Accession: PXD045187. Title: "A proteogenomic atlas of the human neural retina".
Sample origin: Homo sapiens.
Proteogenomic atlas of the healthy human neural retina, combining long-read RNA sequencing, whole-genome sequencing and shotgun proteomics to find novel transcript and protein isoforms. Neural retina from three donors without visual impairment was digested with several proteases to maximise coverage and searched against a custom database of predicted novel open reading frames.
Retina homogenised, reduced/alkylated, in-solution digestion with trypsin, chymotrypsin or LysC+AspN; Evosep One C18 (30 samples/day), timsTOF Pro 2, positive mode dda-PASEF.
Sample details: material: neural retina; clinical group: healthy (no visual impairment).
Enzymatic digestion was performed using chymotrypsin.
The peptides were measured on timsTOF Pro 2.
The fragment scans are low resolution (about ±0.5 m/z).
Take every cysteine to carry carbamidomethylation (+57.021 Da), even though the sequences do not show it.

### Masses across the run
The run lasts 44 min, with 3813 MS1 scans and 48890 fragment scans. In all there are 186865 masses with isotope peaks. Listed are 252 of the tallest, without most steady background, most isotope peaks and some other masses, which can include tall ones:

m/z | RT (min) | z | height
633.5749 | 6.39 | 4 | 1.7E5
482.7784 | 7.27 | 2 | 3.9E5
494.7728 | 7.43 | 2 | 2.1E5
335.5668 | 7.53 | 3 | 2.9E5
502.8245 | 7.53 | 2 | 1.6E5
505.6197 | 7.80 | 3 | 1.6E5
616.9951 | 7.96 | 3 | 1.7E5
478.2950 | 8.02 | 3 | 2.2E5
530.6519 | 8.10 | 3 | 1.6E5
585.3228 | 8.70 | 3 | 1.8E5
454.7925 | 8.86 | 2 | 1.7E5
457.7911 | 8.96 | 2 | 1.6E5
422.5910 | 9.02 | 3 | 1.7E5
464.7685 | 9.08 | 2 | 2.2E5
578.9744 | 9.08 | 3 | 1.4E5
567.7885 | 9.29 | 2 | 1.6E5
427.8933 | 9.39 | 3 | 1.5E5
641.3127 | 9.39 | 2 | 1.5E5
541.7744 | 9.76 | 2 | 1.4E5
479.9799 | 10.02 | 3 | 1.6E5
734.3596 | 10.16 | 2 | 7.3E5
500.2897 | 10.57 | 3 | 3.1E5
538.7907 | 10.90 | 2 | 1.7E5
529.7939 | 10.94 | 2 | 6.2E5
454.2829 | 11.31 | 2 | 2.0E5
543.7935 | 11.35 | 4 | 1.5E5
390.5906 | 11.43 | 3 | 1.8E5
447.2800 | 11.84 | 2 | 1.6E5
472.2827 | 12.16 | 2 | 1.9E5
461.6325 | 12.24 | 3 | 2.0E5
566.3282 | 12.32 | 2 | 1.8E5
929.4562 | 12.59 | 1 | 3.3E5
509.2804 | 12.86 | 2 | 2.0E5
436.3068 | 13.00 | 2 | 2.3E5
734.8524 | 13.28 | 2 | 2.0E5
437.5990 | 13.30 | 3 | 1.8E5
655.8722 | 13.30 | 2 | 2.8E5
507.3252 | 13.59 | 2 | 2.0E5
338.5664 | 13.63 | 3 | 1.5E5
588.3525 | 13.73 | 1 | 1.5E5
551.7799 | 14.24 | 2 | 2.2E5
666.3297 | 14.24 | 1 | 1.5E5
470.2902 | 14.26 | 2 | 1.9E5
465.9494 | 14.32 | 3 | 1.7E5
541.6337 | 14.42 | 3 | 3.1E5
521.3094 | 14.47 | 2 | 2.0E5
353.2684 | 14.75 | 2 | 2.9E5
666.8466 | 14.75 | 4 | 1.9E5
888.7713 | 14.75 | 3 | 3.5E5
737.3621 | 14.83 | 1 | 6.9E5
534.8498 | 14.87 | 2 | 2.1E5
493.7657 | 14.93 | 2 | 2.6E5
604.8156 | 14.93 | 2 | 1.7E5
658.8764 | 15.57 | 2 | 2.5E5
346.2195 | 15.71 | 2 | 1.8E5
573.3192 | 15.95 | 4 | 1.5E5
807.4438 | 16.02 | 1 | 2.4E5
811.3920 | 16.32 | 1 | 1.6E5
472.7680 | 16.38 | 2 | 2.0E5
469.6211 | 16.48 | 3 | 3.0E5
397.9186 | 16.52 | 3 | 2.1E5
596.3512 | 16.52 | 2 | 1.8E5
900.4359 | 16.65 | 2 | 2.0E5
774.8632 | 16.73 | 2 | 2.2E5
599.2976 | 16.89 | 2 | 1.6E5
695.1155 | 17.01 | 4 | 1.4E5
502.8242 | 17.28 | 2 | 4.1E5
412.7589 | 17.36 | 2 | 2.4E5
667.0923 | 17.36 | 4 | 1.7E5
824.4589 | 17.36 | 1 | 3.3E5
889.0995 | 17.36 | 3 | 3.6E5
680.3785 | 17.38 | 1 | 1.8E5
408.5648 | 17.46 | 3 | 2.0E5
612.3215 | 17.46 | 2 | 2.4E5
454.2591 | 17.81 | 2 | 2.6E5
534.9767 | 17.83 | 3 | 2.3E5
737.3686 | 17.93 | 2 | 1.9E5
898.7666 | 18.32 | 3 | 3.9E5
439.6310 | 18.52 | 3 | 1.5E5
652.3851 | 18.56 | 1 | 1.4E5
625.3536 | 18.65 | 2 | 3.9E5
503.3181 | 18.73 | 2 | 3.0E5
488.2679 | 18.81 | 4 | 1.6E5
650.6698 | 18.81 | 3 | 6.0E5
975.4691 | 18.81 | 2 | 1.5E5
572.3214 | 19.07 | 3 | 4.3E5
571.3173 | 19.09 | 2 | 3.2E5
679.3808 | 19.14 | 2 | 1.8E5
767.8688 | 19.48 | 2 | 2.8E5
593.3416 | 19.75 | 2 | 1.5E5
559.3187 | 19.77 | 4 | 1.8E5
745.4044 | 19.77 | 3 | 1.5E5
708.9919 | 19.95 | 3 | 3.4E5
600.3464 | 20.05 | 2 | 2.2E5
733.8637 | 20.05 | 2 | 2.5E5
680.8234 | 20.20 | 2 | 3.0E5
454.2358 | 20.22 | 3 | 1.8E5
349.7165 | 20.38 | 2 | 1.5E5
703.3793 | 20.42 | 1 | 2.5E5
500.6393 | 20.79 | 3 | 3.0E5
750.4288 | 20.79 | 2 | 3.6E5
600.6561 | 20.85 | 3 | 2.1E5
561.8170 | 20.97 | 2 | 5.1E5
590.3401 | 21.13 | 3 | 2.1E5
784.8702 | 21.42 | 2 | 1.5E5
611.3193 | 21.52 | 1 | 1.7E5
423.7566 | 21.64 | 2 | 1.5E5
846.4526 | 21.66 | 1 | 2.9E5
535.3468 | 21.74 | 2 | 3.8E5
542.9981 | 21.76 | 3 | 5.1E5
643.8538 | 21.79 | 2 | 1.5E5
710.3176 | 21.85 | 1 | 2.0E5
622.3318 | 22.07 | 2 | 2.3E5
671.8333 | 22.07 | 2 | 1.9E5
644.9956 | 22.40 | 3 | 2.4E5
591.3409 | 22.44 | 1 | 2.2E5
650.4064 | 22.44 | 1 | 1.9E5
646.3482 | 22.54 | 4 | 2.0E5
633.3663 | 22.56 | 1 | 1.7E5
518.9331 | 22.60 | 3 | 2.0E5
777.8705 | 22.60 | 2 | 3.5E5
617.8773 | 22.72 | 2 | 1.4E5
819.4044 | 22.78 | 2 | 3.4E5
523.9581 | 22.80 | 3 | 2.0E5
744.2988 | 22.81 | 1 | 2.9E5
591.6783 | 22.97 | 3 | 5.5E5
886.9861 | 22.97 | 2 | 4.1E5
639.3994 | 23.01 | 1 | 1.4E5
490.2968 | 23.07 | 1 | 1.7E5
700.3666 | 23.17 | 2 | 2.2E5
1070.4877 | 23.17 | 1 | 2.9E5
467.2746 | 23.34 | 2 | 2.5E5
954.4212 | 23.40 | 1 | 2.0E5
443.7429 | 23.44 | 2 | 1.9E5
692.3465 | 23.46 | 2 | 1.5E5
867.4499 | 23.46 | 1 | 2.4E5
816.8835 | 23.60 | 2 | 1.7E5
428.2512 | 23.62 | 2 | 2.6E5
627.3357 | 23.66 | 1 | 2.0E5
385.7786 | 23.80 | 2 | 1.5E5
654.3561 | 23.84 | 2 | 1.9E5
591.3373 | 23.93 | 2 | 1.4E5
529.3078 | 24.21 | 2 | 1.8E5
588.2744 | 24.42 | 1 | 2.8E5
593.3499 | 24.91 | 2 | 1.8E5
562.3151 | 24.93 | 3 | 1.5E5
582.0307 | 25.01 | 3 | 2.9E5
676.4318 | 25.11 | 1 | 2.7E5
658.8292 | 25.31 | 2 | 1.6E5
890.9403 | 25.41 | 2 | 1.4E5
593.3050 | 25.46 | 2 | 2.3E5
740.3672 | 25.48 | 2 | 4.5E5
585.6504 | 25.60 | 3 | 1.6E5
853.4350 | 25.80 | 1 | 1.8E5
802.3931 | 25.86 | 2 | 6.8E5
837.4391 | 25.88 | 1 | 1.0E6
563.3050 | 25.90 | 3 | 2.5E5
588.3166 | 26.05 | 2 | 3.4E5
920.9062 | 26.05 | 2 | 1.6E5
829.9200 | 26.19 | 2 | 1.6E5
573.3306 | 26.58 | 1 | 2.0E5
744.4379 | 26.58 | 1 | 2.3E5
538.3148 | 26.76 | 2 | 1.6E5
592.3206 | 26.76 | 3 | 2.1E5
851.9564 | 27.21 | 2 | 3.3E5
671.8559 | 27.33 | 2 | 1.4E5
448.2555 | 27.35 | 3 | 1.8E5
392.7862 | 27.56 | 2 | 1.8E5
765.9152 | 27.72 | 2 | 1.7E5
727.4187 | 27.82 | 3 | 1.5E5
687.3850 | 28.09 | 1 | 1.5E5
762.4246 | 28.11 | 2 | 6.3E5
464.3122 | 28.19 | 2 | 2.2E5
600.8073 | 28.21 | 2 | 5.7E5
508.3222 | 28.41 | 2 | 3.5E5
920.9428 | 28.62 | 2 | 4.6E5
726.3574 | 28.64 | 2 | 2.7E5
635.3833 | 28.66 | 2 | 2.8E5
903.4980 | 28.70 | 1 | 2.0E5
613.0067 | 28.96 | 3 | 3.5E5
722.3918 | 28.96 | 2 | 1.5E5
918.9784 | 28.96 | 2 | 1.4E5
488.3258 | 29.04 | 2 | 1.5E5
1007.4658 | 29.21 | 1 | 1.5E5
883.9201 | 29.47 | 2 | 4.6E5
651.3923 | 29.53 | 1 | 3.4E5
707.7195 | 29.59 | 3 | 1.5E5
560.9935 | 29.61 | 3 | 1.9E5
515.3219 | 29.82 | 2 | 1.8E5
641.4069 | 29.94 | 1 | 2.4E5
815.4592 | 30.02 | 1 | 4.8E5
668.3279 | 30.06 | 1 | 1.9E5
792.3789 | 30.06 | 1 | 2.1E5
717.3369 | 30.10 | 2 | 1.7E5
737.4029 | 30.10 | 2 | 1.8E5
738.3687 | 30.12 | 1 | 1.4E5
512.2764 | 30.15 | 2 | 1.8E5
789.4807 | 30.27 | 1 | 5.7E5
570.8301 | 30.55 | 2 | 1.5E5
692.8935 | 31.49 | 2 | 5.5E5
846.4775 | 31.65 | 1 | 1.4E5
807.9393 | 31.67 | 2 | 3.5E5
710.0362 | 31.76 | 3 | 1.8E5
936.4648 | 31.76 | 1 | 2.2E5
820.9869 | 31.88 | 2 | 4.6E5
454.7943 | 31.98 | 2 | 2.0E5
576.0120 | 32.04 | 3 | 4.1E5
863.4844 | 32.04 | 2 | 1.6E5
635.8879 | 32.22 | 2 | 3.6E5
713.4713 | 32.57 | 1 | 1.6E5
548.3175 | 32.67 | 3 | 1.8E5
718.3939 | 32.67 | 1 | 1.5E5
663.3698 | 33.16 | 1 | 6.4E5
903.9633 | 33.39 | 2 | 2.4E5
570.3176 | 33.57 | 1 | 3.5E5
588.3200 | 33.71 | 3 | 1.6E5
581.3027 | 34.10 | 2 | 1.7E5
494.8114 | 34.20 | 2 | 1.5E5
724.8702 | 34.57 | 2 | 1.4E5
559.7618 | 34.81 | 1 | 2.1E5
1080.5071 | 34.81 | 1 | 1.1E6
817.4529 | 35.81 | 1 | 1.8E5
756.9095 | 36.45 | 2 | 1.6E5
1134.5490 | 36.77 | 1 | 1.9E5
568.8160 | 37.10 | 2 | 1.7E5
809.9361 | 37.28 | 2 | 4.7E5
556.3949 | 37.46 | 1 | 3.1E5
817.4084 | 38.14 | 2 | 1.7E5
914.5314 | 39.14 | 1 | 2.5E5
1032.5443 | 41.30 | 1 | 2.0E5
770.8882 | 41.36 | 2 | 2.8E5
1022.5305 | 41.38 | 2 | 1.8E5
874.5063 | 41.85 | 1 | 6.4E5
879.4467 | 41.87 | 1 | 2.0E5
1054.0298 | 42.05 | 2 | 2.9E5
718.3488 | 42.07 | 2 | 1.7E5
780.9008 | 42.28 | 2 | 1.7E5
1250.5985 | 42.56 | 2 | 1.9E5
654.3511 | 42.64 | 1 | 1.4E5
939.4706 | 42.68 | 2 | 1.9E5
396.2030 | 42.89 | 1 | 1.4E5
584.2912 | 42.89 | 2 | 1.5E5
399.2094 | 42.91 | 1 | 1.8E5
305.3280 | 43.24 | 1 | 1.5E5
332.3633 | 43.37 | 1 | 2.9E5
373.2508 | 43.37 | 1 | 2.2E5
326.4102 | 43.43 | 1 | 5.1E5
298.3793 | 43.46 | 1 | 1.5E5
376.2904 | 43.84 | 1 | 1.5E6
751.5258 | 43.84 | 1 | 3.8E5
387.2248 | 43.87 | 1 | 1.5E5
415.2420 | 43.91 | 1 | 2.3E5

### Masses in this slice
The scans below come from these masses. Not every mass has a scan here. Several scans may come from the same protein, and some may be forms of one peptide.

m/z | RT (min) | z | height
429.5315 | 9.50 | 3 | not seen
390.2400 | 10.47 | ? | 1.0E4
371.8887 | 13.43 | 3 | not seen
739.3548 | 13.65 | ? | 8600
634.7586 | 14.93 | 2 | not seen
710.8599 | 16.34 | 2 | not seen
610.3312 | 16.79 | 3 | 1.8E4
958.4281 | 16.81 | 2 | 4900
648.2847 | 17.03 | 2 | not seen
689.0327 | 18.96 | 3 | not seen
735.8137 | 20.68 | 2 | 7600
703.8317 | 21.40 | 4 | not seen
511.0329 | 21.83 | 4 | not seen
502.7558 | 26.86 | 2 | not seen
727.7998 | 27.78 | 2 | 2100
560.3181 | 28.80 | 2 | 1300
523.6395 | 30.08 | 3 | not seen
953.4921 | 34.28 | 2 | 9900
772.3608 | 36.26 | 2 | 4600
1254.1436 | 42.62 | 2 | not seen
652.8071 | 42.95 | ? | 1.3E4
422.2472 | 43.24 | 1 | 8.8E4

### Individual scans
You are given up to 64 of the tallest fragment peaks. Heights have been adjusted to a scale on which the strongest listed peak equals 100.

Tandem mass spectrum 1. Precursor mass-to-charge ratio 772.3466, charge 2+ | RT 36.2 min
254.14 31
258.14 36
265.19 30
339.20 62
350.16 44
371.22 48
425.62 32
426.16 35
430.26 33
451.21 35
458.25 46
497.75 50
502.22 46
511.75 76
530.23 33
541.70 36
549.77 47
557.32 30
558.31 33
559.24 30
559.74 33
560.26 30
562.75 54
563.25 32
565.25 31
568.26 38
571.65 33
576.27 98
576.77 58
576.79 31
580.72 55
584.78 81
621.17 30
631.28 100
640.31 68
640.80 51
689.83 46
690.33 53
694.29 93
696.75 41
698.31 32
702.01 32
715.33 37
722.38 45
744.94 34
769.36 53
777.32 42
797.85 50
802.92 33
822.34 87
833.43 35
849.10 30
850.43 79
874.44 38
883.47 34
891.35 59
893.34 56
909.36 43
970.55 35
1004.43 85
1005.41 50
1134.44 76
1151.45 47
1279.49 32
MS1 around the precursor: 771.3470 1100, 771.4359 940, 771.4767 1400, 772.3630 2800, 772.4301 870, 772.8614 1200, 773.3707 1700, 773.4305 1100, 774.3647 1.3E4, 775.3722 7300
Peak labels: 694.29 = b6, 822.34 = b7, 850.43 = y7, 1151.45 = b10, 722.38 = y6, 350.16 = b3, 909.36 = b8, 451.21 = b4, 1279.49 = b11, 565.25 = b5, 265.19 = y2
Ranking:
  SFDTNEQSLEQVF | 99%
Source protein: Cold-inducible RNA-binding protein (CIRBP, Q14011)

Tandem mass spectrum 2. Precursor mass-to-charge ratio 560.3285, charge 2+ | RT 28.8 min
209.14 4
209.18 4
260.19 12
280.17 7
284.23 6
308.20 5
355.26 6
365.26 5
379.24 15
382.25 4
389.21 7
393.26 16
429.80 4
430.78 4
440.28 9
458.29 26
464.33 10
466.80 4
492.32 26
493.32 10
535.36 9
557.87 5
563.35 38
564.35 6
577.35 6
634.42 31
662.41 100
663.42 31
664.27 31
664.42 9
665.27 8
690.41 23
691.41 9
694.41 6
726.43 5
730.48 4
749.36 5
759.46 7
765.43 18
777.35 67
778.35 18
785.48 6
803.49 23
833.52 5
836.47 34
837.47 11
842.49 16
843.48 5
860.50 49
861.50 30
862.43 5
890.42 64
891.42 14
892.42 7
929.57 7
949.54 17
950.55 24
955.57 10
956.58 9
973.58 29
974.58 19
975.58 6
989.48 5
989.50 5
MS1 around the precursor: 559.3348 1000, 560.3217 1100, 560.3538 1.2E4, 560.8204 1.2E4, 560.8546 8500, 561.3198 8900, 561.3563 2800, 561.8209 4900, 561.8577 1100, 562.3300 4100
Peak labels: 662.41 = b7, 860.50 = b9, 563.35 = b6, 836.47 = y8, 663.42 = b7 isotope, 861.50 = b9 isotope, 973.58 = b10, 458.29 = y4, 974.58 = b10 isotope, 765.43 = y7, 949.54 = y9, 842.49 = b9-H2O, 260.19 = y2, 837.47 = y8 isotope, 955.57 = b10-H2O, 535.36 = a6, 440.28 = y4-H2O, 759.46 = b8, 694.41 = y6, 564.35 = b6 isotope, 355.26 = b4, 284.23 = b3, 843.48 = b9-H2O isotope
Ranking:
  GILAAHVPTLQ | 99%
Source protein: ATP synthase F(1) complex subunit delta, mitochondrial (ATP5F1D, P30049)

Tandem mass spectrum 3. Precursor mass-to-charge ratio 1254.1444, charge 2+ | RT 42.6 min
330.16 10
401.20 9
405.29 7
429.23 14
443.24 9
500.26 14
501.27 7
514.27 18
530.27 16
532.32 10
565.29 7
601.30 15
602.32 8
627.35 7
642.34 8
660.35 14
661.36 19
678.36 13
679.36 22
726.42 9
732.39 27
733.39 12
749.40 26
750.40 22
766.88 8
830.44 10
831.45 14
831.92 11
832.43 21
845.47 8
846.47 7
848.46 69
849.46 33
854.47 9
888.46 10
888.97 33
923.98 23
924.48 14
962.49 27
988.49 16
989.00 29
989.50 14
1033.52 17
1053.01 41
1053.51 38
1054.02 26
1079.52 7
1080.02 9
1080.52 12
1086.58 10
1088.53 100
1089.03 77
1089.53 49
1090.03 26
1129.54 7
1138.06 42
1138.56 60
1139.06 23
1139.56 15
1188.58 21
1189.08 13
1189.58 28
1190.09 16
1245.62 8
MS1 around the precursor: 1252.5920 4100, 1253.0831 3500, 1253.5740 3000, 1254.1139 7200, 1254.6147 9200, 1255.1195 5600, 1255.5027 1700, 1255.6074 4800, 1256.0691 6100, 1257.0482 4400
Peak labels: 848.46 = b9, 849.46 = b9 isotope, 732.39 = y7, 962.49 = b10, 749.40 = b8, 661.36 = y6, 514.27 = y5-H2O, 1033.52 = b11, 660.35 = b7-H2O, 678.36 = b7, 733.39 = y7 isotope, 1086.58 = y10, 532.32 = y5, 830.44 = b9-H2O, 845.47 = y8, 565.29 = b6
Ranking:
  FVSSGSIAVNADSSVQLLAEEAVTL | 90%
Source protein: ATP synthase F(1) complex subunit delta, mitochondrial (ATP5F1D, P30049)

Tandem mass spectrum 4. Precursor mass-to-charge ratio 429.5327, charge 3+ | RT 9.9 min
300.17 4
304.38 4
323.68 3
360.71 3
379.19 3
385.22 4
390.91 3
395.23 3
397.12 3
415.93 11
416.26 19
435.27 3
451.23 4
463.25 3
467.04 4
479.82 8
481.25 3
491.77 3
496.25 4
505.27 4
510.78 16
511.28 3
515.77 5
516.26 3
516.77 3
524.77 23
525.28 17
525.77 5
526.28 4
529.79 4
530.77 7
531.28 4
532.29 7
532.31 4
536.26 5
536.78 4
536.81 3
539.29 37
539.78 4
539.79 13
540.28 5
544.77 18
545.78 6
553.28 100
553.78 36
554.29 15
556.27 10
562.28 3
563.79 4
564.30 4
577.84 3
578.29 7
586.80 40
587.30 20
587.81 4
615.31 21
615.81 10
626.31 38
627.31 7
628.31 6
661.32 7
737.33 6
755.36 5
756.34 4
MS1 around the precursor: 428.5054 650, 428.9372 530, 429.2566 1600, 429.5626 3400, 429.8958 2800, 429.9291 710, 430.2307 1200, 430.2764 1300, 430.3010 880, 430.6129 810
Peak labels: 553.28 = b11++, 586.80 = y10++, 626.31 = y6, 539.29 = y5, 524.77 = b10++, 615.31 = y11++, 627.31 = y6 isotope, 532.29 = b5, 661.32 = b6, 755.36 = y7, 385.22 = b4
Ranking:
  GGNRFESRSGGY | 99%
Source protein: Cold-inducible RNA-binding protein (CIRBP, Q14011)

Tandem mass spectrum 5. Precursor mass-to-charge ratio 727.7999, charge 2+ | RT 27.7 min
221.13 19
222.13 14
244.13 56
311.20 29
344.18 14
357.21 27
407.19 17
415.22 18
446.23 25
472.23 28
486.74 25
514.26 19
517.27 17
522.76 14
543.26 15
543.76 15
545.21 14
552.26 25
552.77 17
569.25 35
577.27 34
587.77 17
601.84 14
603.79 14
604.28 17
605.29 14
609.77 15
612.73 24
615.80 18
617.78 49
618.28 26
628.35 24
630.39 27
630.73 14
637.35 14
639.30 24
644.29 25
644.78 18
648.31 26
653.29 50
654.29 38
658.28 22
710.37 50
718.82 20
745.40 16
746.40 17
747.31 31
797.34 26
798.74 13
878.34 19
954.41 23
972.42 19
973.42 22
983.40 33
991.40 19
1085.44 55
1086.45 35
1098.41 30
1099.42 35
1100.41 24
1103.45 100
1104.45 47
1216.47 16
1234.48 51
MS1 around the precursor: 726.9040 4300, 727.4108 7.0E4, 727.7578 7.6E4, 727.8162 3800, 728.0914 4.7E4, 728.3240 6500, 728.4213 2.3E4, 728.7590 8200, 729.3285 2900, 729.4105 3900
Peak labels: 1103.45 = b10, 244.13 = b2, 1085.44 = b10-H2O, 1234.48 = b11, 653.29 = b12++, 617.78 = b11++, 1104.45 = b10 isotope, 1086.45 = b10-H2O isotope, 569.25 = b5-H2O, 983.40 = y9, 1098.41 = y10, 472.23 = b4, 357.21 = b3, 797.34 = y7, 486.74 = b9++, 552.26 = b10++, 954.41 = b9-H2O, 658.28 = b6, 718.82 = parent-H2O++, 972.42 = b9, 221.13 = y2, 1216.47 = b11-H2O
Ranking:
  ENIDDAKDAMMAM | 99%
Source protein: Cold-inducible RNA-binding protein (CIRBP, Q14011)

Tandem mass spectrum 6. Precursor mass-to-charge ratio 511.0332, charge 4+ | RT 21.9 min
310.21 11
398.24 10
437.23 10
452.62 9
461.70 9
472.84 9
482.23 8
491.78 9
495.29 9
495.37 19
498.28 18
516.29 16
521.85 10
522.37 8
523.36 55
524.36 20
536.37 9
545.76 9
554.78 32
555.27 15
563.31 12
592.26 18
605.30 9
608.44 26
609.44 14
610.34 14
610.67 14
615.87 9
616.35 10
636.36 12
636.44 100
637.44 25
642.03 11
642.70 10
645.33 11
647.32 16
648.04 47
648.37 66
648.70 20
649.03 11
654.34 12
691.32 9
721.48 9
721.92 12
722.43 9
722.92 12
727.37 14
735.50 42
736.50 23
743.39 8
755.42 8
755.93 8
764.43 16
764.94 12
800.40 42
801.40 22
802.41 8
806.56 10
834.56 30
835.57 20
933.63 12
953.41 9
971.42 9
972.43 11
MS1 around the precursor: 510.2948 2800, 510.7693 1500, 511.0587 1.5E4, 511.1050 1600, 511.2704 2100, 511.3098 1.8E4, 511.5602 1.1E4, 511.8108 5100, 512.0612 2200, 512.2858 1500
Peak labels: 636.44 = b6, 648.37 = y18+++, 523.36 = b5, 735.50 = b7, 554.78 = y10++, 834.56 = b8, 637.44 = b6 isotope, 736.50 = b7 isotope, 524.36 = b5 isotope, 835.57 = b8 isotope, 495.37 = a5, 498.28 = y4, 721.92 = b14++, 933.63 = b9, 310.21 = y2, 971.42 = y9
Ranking:
  VLRPGLVVVHAEDGTTSKY | 99%
Source protein: ATP synthase F(1) complex subunit delta, mitochondrial (ATP5F1D, P30049)

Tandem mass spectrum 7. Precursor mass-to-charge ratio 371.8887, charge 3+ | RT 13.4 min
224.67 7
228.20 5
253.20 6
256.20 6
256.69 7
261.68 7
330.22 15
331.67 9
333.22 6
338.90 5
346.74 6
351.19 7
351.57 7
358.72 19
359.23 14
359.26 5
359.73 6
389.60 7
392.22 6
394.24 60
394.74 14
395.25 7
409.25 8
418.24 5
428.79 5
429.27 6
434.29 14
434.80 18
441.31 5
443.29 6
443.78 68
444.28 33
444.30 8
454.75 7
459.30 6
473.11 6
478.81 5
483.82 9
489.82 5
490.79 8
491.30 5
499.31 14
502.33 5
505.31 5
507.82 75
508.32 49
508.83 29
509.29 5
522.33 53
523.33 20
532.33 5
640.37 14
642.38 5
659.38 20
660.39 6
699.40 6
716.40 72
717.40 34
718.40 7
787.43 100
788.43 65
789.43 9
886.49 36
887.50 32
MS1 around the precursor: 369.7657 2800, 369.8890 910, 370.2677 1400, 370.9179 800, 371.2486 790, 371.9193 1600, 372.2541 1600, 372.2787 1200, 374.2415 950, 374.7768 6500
Peak labels: 787.43 = y7, 507.82 = y9++, 716.40 = y6, 443.78 = y8++, 788.43 = y7 isotope, 394.24 = y7++, 522.33 = y4, 886.49 = y8, 717.40 = y6 isotope, 523.33 = y4 isotope, 659.38 = y5, 358.72 = y6++, 434.80 = y8-H2O++, 330.22 = y5++, 409.25 = y3, 261.68 = y4++, 699.40 = y6-NH3, 660.39 = y5 isotope, 392.22 = y3-NH3, 253.20 = y2, 505.31 = y4-NH3, 642.38 = y5-NH3
Ranking:
  VKVAGHLRSF | 99%
Source protein: Replication protein A 32 kDa subunit (RPA2, P15927)

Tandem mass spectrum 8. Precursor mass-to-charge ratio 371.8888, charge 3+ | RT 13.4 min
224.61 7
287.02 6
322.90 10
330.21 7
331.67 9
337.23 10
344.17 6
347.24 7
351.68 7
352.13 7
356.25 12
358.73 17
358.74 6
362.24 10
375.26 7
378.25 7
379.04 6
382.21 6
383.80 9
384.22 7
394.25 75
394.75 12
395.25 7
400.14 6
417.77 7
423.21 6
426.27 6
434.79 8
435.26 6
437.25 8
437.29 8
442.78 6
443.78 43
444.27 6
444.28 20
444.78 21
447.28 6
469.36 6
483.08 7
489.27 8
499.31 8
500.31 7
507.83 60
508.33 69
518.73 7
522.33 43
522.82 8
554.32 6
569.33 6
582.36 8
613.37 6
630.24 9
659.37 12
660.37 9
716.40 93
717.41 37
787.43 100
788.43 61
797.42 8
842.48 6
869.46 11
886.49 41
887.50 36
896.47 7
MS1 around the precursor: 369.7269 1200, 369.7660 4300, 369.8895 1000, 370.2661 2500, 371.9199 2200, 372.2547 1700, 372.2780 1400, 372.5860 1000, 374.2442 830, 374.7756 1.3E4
Same precursor as scan 7 and at about the same time. Recurring here: scan 7's y5++, y6, y6++, y7, y7++, y8, y8++ and y9++.
Peak labels: 787.43 = y7, 716.40 = y6, 394.25 = y7++, 788.43 = y7 isotope, 507.83 = y9++, 443.78 = y8++, 522.33 = y4, 886.49 = y8, 717.41 = y6 isotope, 358.73 = y6++, 659.37 = y5, 869.46 = y8-NH3, 437.29 = b5-H2O, 330.21 = y5++
Ranking:
  VKVAGHLRSF | 99%
Source protein: Replication protein A 32 kDa subunit (RPA2, P15927)

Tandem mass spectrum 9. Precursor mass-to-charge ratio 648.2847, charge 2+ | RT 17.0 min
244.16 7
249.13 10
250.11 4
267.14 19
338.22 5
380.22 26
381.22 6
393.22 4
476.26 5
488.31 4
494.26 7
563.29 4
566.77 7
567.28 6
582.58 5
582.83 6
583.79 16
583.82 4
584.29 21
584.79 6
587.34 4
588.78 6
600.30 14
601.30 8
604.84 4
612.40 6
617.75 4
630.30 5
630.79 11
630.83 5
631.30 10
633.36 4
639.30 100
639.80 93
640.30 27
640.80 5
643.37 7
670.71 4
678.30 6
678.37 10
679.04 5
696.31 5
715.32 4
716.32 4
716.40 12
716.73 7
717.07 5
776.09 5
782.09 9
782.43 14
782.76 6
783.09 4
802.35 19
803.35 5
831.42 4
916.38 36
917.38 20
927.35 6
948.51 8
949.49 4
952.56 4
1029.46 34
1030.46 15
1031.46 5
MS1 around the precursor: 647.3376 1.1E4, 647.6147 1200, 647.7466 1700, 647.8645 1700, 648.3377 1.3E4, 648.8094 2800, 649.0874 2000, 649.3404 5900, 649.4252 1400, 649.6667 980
Peak labels: 639.30 = parent-H2O++, 916.38 = y7, 1029.46 = y8, 380.22 = b3, 917.38 = y7 isotope, 267.14 = b2, 802.35 = y6, 583.79 = y9++, 1030.46 = y8 isotope, 600.30 = y4, 249.13 = b2-H2O, 678.37 = b6-H2O, 494.26 = b4, 381.22 = b3 isotope, 338.22 = y2, 476.26 = b4-H2O, 803.35 = y6 isotope, 696.31 = b6, 715.32 = y5, 563.29 = b5-H2O
Ranking:
  EHLNSDFDRY | 99%
Source protein: NADP-dependent malic enzyme (ME1, P48163)

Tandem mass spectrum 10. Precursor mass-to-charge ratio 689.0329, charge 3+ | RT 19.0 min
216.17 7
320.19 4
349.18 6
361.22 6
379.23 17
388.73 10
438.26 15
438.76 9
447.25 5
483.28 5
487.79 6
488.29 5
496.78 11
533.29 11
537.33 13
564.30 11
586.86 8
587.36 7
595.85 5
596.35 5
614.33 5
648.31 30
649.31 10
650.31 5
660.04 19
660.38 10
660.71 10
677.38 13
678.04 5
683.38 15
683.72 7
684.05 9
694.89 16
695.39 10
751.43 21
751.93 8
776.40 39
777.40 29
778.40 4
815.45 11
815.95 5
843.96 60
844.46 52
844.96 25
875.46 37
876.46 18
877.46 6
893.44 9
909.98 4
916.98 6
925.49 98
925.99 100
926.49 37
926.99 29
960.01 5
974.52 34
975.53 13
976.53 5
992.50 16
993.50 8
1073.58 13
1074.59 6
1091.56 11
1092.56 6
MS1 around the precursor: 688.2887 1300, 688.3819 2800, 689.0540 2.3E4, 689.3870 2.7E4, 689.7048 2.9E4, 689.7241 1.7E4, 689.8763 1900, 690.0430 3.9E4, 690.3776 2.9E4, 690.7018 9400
Peak labels: 925.99 = y16++, 843.96 = y15++, 776.40 = y6, 875.46 = y7, 974.52 = y8, 648.31 = y5, 751.43 = y13++, 660.04 = y17+++, 876.46 = y7 isotope, 379.23 = b3, 992.50 = b9, 694.89 = y12++, 683.38 = parent-H2O+++, 438.26 = y7++ or b8-H2O++, 537.33 = y9++ or b10-H2O++, 975.53 = y8 isotope, 677.38 = b6, 1073.58 = y9, 1091.56 = b10, 496.78 = b9++, 533.29 = y4, 564.30 = b5, 815.45 = y14++, 649.31 = y5 isotope, 388.73 = y6++, 893.44 = b8, 586.86 = y10++ or b11-H2O++, 993.50 = b9 isotope, 216.17 = b2, 1092.56 = b10 isotope, 361.22 = b3-H2O, 960.01 = b17++, 595.85 = b11++, 447.25 = b8++, 909.98 = b16++
Ranking:
  SKYGQISEVVVVKDRETQ | 99%
Source protein: Cold-inducible RNA-binding protein (CIRBP, Q14011)

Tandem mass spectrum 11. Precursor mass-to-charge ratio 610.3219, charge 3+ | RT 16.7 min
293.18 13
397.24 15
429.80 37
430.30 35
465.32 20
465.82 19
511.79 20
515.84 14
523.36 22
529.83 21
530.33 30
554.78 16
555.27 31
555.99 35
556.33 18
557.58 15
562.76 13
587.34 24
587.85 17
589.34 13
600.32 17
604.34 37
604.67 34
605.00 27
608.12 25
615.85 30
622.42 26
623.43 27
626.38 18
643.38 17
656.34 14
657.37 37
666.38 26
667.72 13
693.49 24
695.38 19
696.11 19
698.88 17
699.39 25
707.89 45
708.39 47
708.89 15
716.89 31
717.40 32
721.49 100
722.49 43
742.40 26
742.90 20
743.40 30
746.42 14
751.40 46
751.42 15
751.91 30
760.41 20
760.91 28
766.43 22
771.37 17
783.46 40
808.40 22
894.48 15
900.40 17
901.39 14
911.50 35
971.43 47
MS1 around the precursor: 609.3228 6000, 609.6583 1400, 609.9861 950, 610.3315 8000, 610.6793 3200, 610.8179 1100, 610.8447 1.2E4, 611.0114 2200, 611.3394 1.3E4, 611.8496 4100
Compared with scan 6, the neutral mass is about 212.16 Da lighter. The peaks in common include scan 6's y9 and y10++. Moved by the same mass, divided by the ion's charge: that scan's b7 to 523.36 (b5 here), b8 to 622.42 (b6 here), b9 to 721.49 (b7 here), b14++ to 615.85 (b12++ here).
Peak labels: 721.49 = b7, 971.43 = y9, 722.49 = b7 isotope, 429.80 = b8++, 716.89 = b14++, 615.85 = b12++, 666.38 = b13++, 622.42 = b6, 587.34 = b11++, 523.36 = b5, 529.83 = b10++, 465.32 = b9++, 771.37 = y7, 900.40 = y8, 554.78 = y10++, 397.24 = y3, 656.34 = y6, 293.18 = b3-H2O or y2-NH3
Ranking:
  RPGLVVVHAEDGTTSKY | 99%
Source protein: ATP synthase F(1) complex subunit delta, mitochondrial (ATP5F1D, P30049)

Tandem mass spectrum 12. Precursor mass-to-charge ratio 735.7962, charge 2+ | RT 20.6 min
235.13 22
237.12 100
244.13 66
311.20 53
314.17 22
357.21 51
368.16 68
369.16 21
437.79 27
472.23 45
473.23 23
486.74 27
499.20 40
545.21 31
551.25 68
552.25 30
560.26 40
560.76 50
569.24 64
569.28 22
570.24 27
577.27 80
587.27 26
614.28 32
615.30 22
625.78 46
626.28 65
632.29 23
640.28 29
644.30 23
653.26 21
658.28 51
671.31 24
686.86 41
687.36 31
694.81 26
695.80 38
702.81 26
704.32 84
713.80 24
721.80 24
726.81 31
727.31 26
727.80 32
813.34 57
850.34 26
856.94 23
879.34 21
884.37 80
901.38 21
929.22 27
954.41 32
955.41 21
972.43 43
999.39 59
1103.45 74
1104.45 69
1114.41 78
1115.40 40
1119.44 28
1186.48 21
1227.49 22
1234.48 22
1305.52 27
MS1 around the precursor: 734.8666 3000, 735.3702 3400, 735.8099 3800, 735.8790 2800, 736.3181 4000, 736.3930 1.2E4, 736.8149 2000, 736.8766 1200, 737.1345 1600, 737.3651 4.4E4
Relative to scan 5, this peptide measures about 15.99 Da heavier. Shared peaks include that scan's b3, b4, b6, b9, b9++, b10, b11 and b12++. Moved by the same mass: scan 5's y2 to 237.12, y7 to 813.34, y9 to 999.39, y10 to 1114.41.
Peak labels: 237.12 = y2, 884.37 = y8, 1114.41 = y10, 1103.45 = b10, 368.16 = y3, 244.13 = b2, 569.24 = b5-H2O, 999.39 = y9, 813.34 = y7, 357.21 = b3, 658.28 = b6, 472.23 = b4, 972.43 = b9, 1115.40 = y10 isotope, 499.20 = y4, 614.28 = y11++, 954.41 = b9-H2O, 726.81 = parent-H2O++, 640.28 = b6-H2O, 486.74 = b9++, 1305.52 = b12, 570.24 = y5 or b5-NH3, 587.27 = b5, 671.31 = y12++, 1234.48 = b11, 1227.49 = y11, 369.16 = y3 isotope, 901.38 = b8, 653.26 = b12++
Ranking:
  ENIDDAKDAMMAM[Oxidation] | 95%
Source protein: Cold-inducible RNA-binding protein (CIRBP, Q14011)

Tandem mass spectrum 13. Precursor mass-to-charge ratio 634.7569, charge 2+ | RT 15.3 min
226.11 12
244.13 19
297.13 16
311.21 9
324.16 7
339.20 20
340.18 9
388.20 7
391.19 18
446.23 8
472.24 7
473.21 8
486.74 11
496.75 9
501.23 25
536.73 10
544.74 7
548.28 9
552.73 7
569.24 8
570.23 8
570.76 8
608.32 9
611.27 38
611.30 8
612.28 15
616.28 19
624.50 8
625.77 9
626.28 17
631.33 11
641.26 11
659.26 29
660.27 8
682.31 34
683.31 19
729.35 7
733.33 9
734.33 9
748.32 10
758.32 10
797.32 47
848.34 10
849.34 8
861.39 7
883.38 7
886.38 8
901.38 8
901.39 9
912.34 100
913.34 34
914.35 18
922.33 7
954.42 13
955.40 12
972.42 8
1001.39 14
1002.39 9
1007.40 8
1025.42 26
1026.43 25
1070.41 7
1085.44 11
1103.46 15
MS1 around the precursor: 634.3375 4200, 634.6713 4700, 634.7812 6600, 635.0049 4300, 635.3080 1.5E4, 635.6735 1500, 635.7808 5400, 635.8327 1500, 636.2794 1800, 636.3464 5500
Compared with scan 12, this peptide measures about 202.08 Da lighter. Shared peaks include that scan's b2, b4, b8, b9 and b10. Shifted by that mass: scan 12's y4 to 297.13 (y2 here), y7 to 611.27 (y5 here), y8 to 682.31 (y6 here), y9 to 797.32 (y7 here), y10 to 912.34 (y8 here).
Peak labels: 912.34 = y8, 797.32 = y7, 611.27 = y5, 913.34 = y8 isotope, 682.31 = y6, 1025.42 = y9, 339.20 = b3-H2O, 683.31 = y6 isotope, 244.13 = b2, 297.13 = y2, 1103.46 = b10, 954.42 = b9-H2O, 226.11 = b2-H2O, 1085.44 = b10-H2O, 641.26 = b6-NH3, 625.77 = parent-H2O++, 901.39 = b8, 570.23 = b5-NH3 or y10++, 1007.40 = y9-H2O, 569.24 = b5-H2O, 972.42 = b9, 472.24 = b4, 883.38 = b8-H2O
Ranking:
  ENIDDAKDAMM[Oxidation] | 95%
Source protein: Cold-inducible RNA-binding protein (CIRBP, Q14011)

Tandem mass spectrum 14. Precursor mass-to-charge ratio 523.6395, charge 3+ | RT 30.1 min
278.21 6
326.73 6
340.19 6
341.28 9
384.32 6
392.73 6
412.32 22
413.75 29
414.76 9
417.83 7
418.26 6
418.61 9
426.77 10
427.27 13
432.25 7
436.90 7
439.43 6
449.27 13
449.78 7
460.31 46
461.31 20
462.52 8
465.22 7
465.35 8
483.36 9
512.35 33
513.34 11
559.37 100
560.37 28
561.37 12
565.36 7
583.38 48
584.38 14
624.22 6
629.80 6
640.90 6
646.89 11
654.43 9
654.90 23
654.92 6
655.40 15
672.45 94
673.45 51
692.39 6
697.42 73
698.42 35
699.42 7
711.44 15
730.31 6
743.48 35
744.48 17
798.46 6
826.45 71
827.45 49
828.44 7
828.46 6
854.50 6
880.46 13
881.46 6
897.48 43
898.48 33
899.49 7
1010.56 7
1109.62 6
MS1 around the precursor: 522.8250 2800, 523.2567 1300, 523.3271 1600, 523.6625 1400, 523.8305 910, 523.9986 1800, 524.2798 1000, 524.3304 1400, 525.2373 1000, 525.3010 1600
Peak labels: 559.37 = y5, 672.45 = y6, 697.42 = b6, 826.45 = b7, 673.45 = y6 isotope, 827.45 = b7 isotope, 583.38 = b5, 460.31 = y4, 897.48 = b8, 698.42 = b6 isotope, 743.48 = y7, 512.35 = b4, 413.75 = b7++, 560.37 = y5 isotope, 654.90 = b12++, 744.48 = y7 isotope, 711.44 = b13++, 584.38 = b5 isotope, 449.27 = b8++, 880.46 = b8-NH3, 513.34 = b4 isotope, 654.43 = y6-H2O, 565.36 = b5-H2O, 1010.56 = b9, 1109.62 = b10, 881.46 = b8-NH3 isotope, 854.50 = y8-H2O
Ranking:
  IRIEANEALVKALE | 99%
Source protein: ATP synthase F(1) complex subunit delta, mitochondrial (ATP5F1D, P30049)

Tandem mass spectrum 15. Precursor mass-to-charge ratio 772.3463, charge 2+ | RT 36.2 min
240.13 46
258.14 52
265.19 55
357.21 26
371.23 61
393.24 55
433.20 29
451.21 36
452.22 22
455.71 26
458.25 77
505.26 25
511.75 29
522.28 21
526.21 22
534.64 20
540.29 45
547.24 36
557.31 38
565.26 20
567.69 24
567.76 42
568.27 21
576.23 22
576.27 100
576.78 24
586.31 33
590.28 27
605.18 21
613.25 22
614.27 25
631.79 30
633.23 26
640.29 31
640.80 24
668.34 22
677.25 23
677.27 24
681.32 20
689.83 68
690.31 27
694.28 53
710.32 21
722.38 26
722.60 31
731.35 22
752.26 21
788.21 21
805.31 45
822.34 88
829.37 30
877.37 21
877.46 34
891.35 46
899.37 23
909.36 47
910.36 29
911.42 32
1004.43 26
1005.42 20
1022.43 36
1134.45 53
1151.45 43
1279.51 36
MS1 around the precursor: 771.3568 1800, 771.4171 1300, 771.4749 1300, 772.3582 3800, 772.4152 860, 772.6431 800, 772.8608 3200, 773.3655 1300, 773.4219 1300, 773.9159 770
Same precursor as scan 1 and at about the same time. Shared peaks include that scan's b5, b6, b7, b8, b10, b11, y2 and y6.
Peak labels: 822.34 = b7, 265.19 = y2, 393.24 = y3, 694.28 = b6, 909.36 = b8, 891.35 = b8-H2O, 1151.45 = b10, 1022.43 = b9, 1279.51 = b11, 451.21 = b4, 547.24 = b5-H2O, 433.20 = b4-H2O, 910.36 = b8 isotope, 1004.43 = b9-H2O, 722.38 = y6, 505.26 = y4-NH3, 677.27 = b6-NH3, 522.28 = y4, 565.26 = b5
Ranking:
  SFDTNEQSLEQVF | 99%
Source protein: Cold-inducible RNA-binding protein (CIRBP, Q14011)

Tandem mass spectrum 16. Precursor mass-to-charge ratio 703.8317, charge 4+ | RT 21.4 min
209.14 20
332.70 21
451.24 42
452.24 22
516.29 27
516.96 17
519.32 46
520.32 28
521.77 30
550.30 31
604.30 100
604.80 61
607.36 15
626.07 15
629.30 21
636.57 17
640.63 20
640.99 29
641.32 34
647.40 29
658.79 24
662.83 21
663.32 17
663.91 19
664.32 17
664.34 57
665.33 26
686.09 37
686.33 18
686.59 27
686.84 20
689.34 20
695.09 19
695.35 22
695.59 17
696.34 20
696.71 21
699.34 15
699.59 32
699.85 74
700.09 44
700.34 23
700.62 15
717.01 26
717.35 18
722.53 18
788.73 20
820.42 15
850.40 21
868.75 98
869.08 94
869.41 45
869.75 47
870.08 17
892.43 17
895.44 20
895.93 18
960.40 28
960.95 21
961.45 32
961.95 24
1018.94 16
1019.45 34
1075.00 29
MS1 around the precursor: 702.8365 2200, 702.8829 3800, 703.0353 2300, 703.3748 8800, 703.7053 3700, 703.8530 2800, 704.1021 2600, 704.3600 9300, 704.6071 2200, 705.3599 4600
Peak labels: 868.75 = y23+++, 664.34 = b7, 519.32 = y5, 451.24 = b5, 699.59 = parent-H2O++++, 961.45 = y16++, 550.30 = b6, 647.40 = y6, 960.40 = b17++, 516.29 = y13+++, 665.33 = b7 isotope, 332.70 = b7++, 895.44 = y15++, 209.14 = b2, 892.43 = b9, 1018.94 = y17++
Ranking:
  AHGGQVNLDMEDHRDEDFVKPKGAF | 99%
Source protein: NSFL1 cofactor p47 (NSFL1C, Q9UNZ2)

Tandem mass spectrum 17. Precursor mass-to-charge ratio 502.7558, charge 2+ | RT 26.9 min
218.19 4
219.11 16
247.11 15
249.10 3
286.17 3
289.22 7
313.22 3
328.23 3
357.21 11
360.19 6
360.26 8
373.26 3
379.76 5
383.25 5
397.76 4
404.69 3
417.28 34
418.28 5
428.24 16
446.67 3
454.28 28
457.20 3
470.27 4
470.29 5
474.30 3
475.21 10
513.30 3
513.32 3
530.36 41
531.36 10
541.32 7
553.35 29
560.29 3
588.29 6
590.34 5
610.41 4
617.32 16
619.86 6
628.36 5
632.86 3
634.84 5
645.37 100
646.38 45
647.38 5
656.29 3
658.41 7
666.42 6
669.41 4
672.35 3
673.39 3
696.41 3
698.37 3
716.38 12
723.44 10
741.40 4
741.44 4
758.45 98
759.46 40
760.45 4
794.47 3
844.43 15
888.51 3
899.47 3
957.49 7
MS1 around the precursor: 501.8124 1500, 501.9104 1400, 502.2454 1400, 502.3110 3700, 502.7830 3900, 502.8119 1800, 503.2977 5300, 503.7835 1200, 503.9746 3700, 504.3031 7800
Peak labels: 645.37 = y7, 758.45 = y8, 646.38 = y7 isotope, 530.36 = y6, 759.46 = y8 isotope, 417.28 = y5, 617.32 = a6, 219.11 = a2, 247.11 = b2, 716.38 = b7, 531.36 = y6 isotope, 475.21 = b4, 289.22 = y3, 588.29 = b5, 418.28 = y5 isotope, 379.76 = y8++, 218.19 = y2, 741.40 = y8-NH3, 513.32 = y6-NH3, 698.37 = b7-H2O, 560.29 = a5, 457.20 = b4-H2O
Ranking:
  DMLDLGAAKA | 99%
Source protein: ATP synthase F(1) complex subunit delta, mitochondrial (ATP5F1D, P30049)

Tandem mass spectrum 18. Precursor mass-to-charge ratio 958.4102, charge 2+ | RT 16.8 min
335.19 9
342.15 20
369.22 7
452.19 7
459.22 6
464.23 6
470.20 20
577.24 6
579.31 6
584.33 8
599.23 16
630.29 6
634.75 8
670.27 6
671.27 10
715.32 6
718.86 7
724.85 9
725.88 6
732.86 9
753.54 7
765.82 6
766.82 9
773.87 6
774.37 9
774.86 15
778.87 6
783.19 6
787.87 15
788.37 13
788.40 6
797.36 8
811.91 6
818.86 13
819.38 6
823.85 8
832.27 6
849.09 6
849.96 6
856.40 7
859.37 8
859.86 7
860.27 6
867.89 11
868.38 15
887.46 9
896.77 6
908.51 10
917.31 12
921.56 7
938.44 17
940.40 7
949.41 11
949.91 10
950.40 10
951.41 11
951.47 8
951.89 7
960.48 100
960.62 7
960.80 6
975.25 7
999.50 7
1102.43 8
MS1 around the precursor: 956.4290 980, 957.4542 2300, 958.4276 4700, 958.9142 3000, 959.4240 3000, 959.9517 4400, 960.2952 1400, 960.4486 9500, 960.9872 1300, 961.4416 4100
Peak labels: 342.15 = y2, 470.20 = y3, 599.23 = y4, 787.87 = b15++, 917.31 = y7, 867.89 = b16++, 949.41 = parent-H2O++, 671.27 = b7, 584.33 = b6, 452.19 = y3-H2O, 999.50 = b10, 369.22 = b4-NH3, 765.82 = y13++, 670.27 = y5
Ranking:
  ALSNPTSKAECSAEQCY | 99%
Source protein: NADP-dependent malic enzyme (ME1, P48163)

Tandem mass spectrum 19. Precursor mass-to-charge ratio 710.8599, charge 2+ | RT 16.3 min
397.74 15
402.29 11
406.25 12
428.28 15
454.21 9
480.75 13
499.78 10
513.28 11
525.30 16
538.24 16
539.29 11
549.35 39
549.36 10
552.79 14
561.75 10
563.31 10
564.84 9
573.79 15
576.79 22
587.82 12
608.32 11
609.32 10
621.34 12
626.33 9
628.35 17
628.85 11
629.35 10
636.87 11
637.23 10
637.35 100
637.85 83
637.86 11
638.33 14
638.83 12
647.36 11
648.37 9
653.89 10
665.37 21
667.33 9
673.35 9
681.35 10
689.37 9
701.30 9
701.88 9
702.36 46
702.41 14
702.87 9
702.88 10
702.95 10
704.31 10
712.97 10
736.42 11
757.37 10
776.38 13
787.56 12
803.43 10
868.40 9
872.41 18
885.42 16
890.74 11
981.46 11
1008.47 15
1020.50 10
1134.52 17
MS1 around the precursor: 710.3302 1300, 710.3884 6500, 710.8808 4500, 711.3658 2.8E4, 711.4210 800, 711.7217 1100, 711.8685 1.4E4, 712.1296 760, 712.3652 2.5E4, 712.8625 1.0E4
Peak labels: 549.35 = y4, 872.41 = b9, 628.35 = b7, 428.28 = b5, 647.36 = y5-NH3, 757.37 = b8, 701.88 = parent-H2O++
Ranking:
  VAVTGAEEDRARF | 99%
Source protein: NSFL1 cofactor p47 (NSFL1C, Q9UNZ2)

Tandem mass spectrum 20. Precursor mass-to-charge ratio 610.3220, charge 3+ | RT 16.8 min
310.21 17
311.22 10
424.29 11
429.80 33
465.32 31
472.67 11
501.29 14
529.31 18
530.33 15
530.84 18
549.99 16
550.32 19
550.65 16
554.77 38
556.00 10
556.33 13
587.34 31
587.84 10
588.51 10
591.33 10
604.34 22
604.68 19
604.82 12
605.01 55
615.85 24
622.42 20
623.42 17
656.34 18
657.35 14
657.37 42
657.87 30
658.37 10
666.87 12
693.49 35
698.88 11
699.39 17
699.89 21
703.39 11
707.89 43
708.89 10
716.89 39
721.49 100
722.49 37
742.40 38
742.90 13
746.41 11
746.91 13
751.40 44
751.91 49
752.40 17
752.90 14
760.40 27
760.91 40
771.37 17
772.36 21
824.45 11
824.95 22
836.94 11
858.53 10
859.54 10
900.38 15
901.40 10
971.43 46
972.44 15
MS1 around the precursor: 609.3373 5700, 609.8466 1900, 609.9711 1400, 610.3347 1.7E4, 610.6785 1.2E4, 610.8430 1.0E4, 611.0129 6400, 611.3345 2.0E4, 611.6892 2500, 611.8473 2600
Same precursor as scan 11 and at about the same time. The peaks in common include that scan's b11++, b12++, b14++, y6, y7, y8, y9 and y10++.
Peak labels: 721.49 = b7, 971.43 = y9, 716.89 = b14++, 554.77 = y10++, 722.49 = b7 isotope, 429.80 = b8++, 587.34 = b11++, 465.32 = b9++, 615.85 = b12++, 622.42 = b6, 656.34 = y6, 771.37 = y7, 310.21 = y2, 900.38 = y8, 972.44 = y9 isotope, 703.39 = y13++ or b7-H2O, 424.29 = b4, 836.94 = y16++, 824.45 = b16++, 901.40 = y8 isotope, 858.53 = b8
Ranking:
  RPGLVVVHAEDGTTSKY | 99%
Source protein: ATP synthase F(1) complex subunit delta, mitochondrial (ATP5F1D, P30049)

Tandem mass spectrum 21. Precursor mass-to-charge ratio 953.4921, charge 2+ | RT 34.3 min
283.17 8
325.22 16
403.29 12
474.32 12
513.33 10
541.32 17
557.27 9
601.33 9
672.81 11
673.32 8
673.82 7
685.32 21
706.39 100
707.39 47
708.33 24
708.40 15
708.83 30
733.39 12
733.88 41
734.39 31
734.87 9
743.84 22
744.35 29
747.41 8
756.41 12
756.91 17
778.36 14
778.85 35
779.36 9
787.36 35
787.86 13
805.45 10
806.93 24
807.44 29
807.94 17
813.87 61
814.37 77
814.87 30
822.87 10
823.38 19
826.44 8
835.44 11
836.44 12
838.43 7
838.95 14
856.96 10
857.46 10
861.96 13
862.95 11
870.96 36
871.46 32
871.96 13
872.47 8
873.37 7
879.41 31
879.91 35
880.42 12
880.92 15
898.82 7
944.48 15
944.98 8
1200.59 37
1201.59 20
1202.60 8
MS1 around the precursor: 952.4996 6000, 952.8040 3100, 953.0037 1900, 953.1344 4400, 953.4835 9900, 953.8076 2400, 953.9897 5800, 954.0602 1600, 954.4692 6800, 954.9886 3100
Peak labels: 706.39 = y7, 707.39 = y7 isotope, 1200.59 = b11, 870.96 = b17++ or y17-H2O++, 879.91 = y17++, 1201.59 = b11 isotope, 944.48 = parent-H2O++, 805.45 = y8
Ranking:
  FNGANVRQVDVPTLTGAF | 90%
Source protein: ATP synthase F(1) complex subunit delta, mitochondrial (ATP5F1D, P30049)

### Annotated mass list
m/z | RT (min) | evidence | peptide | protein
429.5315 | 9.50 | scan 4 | GGNRFESRSGGY | CIRBP
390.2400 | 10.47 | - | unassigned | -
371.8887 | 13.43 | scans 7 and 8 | VKVAGHLRSF | RPA2
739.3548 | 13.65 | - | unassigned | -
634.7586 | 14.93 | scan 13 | ENIDDAKDAMM[Oxidation] | CIRBP
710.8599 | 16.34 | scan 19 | VAVTGAEEDRARF | NSFL1C
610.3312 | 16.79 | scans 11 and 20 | RPGLVVVHAEDGTTSKY | ATP5F1D
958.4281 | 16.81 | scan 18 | ALSNPTSKAECSAEQCY | ME1
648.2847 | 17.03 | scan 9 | EHLNSDFDRY | ME1
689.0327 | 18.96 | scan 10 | SKYGQISEVVVVKDRETQ | CIRBP
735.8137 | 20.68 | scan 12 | ENIDDAKDAMMAM[Oxidation] | CIRBP
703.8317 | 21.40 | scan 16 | AHGGQVNLDMEDHRDEDFVKPKGAF | NSFL1C
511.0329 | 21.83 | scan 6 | VLRPGLVVVHAEDGTTSKY | ATP5F1D
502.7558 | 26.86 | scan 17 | DMLDLGAAKA | ATP5F1D
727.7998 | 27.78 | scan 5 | ENIDDAKDAMMAM | CIRBP
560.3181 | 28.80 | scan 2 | GILAAHVPTLQ | ATP5F1D
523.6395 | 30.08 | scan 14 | IRIEANEALVKALE | ATP5F1D
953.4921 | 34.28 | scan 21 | FNGANVRQVDVPTLTGAF | ATP5F1D
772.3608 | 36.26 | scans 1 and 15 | SFDTNEQSLEQVF | CIRBP
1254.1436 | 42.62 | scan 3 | FVSSGSIAVNADSSVQLLAEEAVTL | ATP5F1D
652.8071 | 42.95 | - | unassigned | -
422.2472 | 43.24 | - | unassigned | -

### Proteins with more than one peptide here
- Scans 1, 4, 5, 10, 12, 13 and 15: 5 peptides of Cold-inducible RNA-binding protein (CIRBP, Q14011). These scans cover residues 14-44, 55-67 and 124-135 of its 172 residues.
- Scans 2, 3, 6, 11, 14, 17, 20 and 21: 7 peptides of ATP synthase F(1) complex subunit delta, mitochondrial (ATP5F1D, P30049). These scans cover residues 50-132 and 155-168 of its 168 residues.
- Scans 9 and 18: 2 peptides of NADP-dependent malic enzyme (ME1, P48163). These scans cover residues 63-72 and 405-421 of its 572 residues.
- Scans 16 and 19: 2 peptides of NSFL1 cofactor p47 (NSFL1C, Q9UNZ2). These scans cover residues 13-25 and 226-250 of its 370 residues.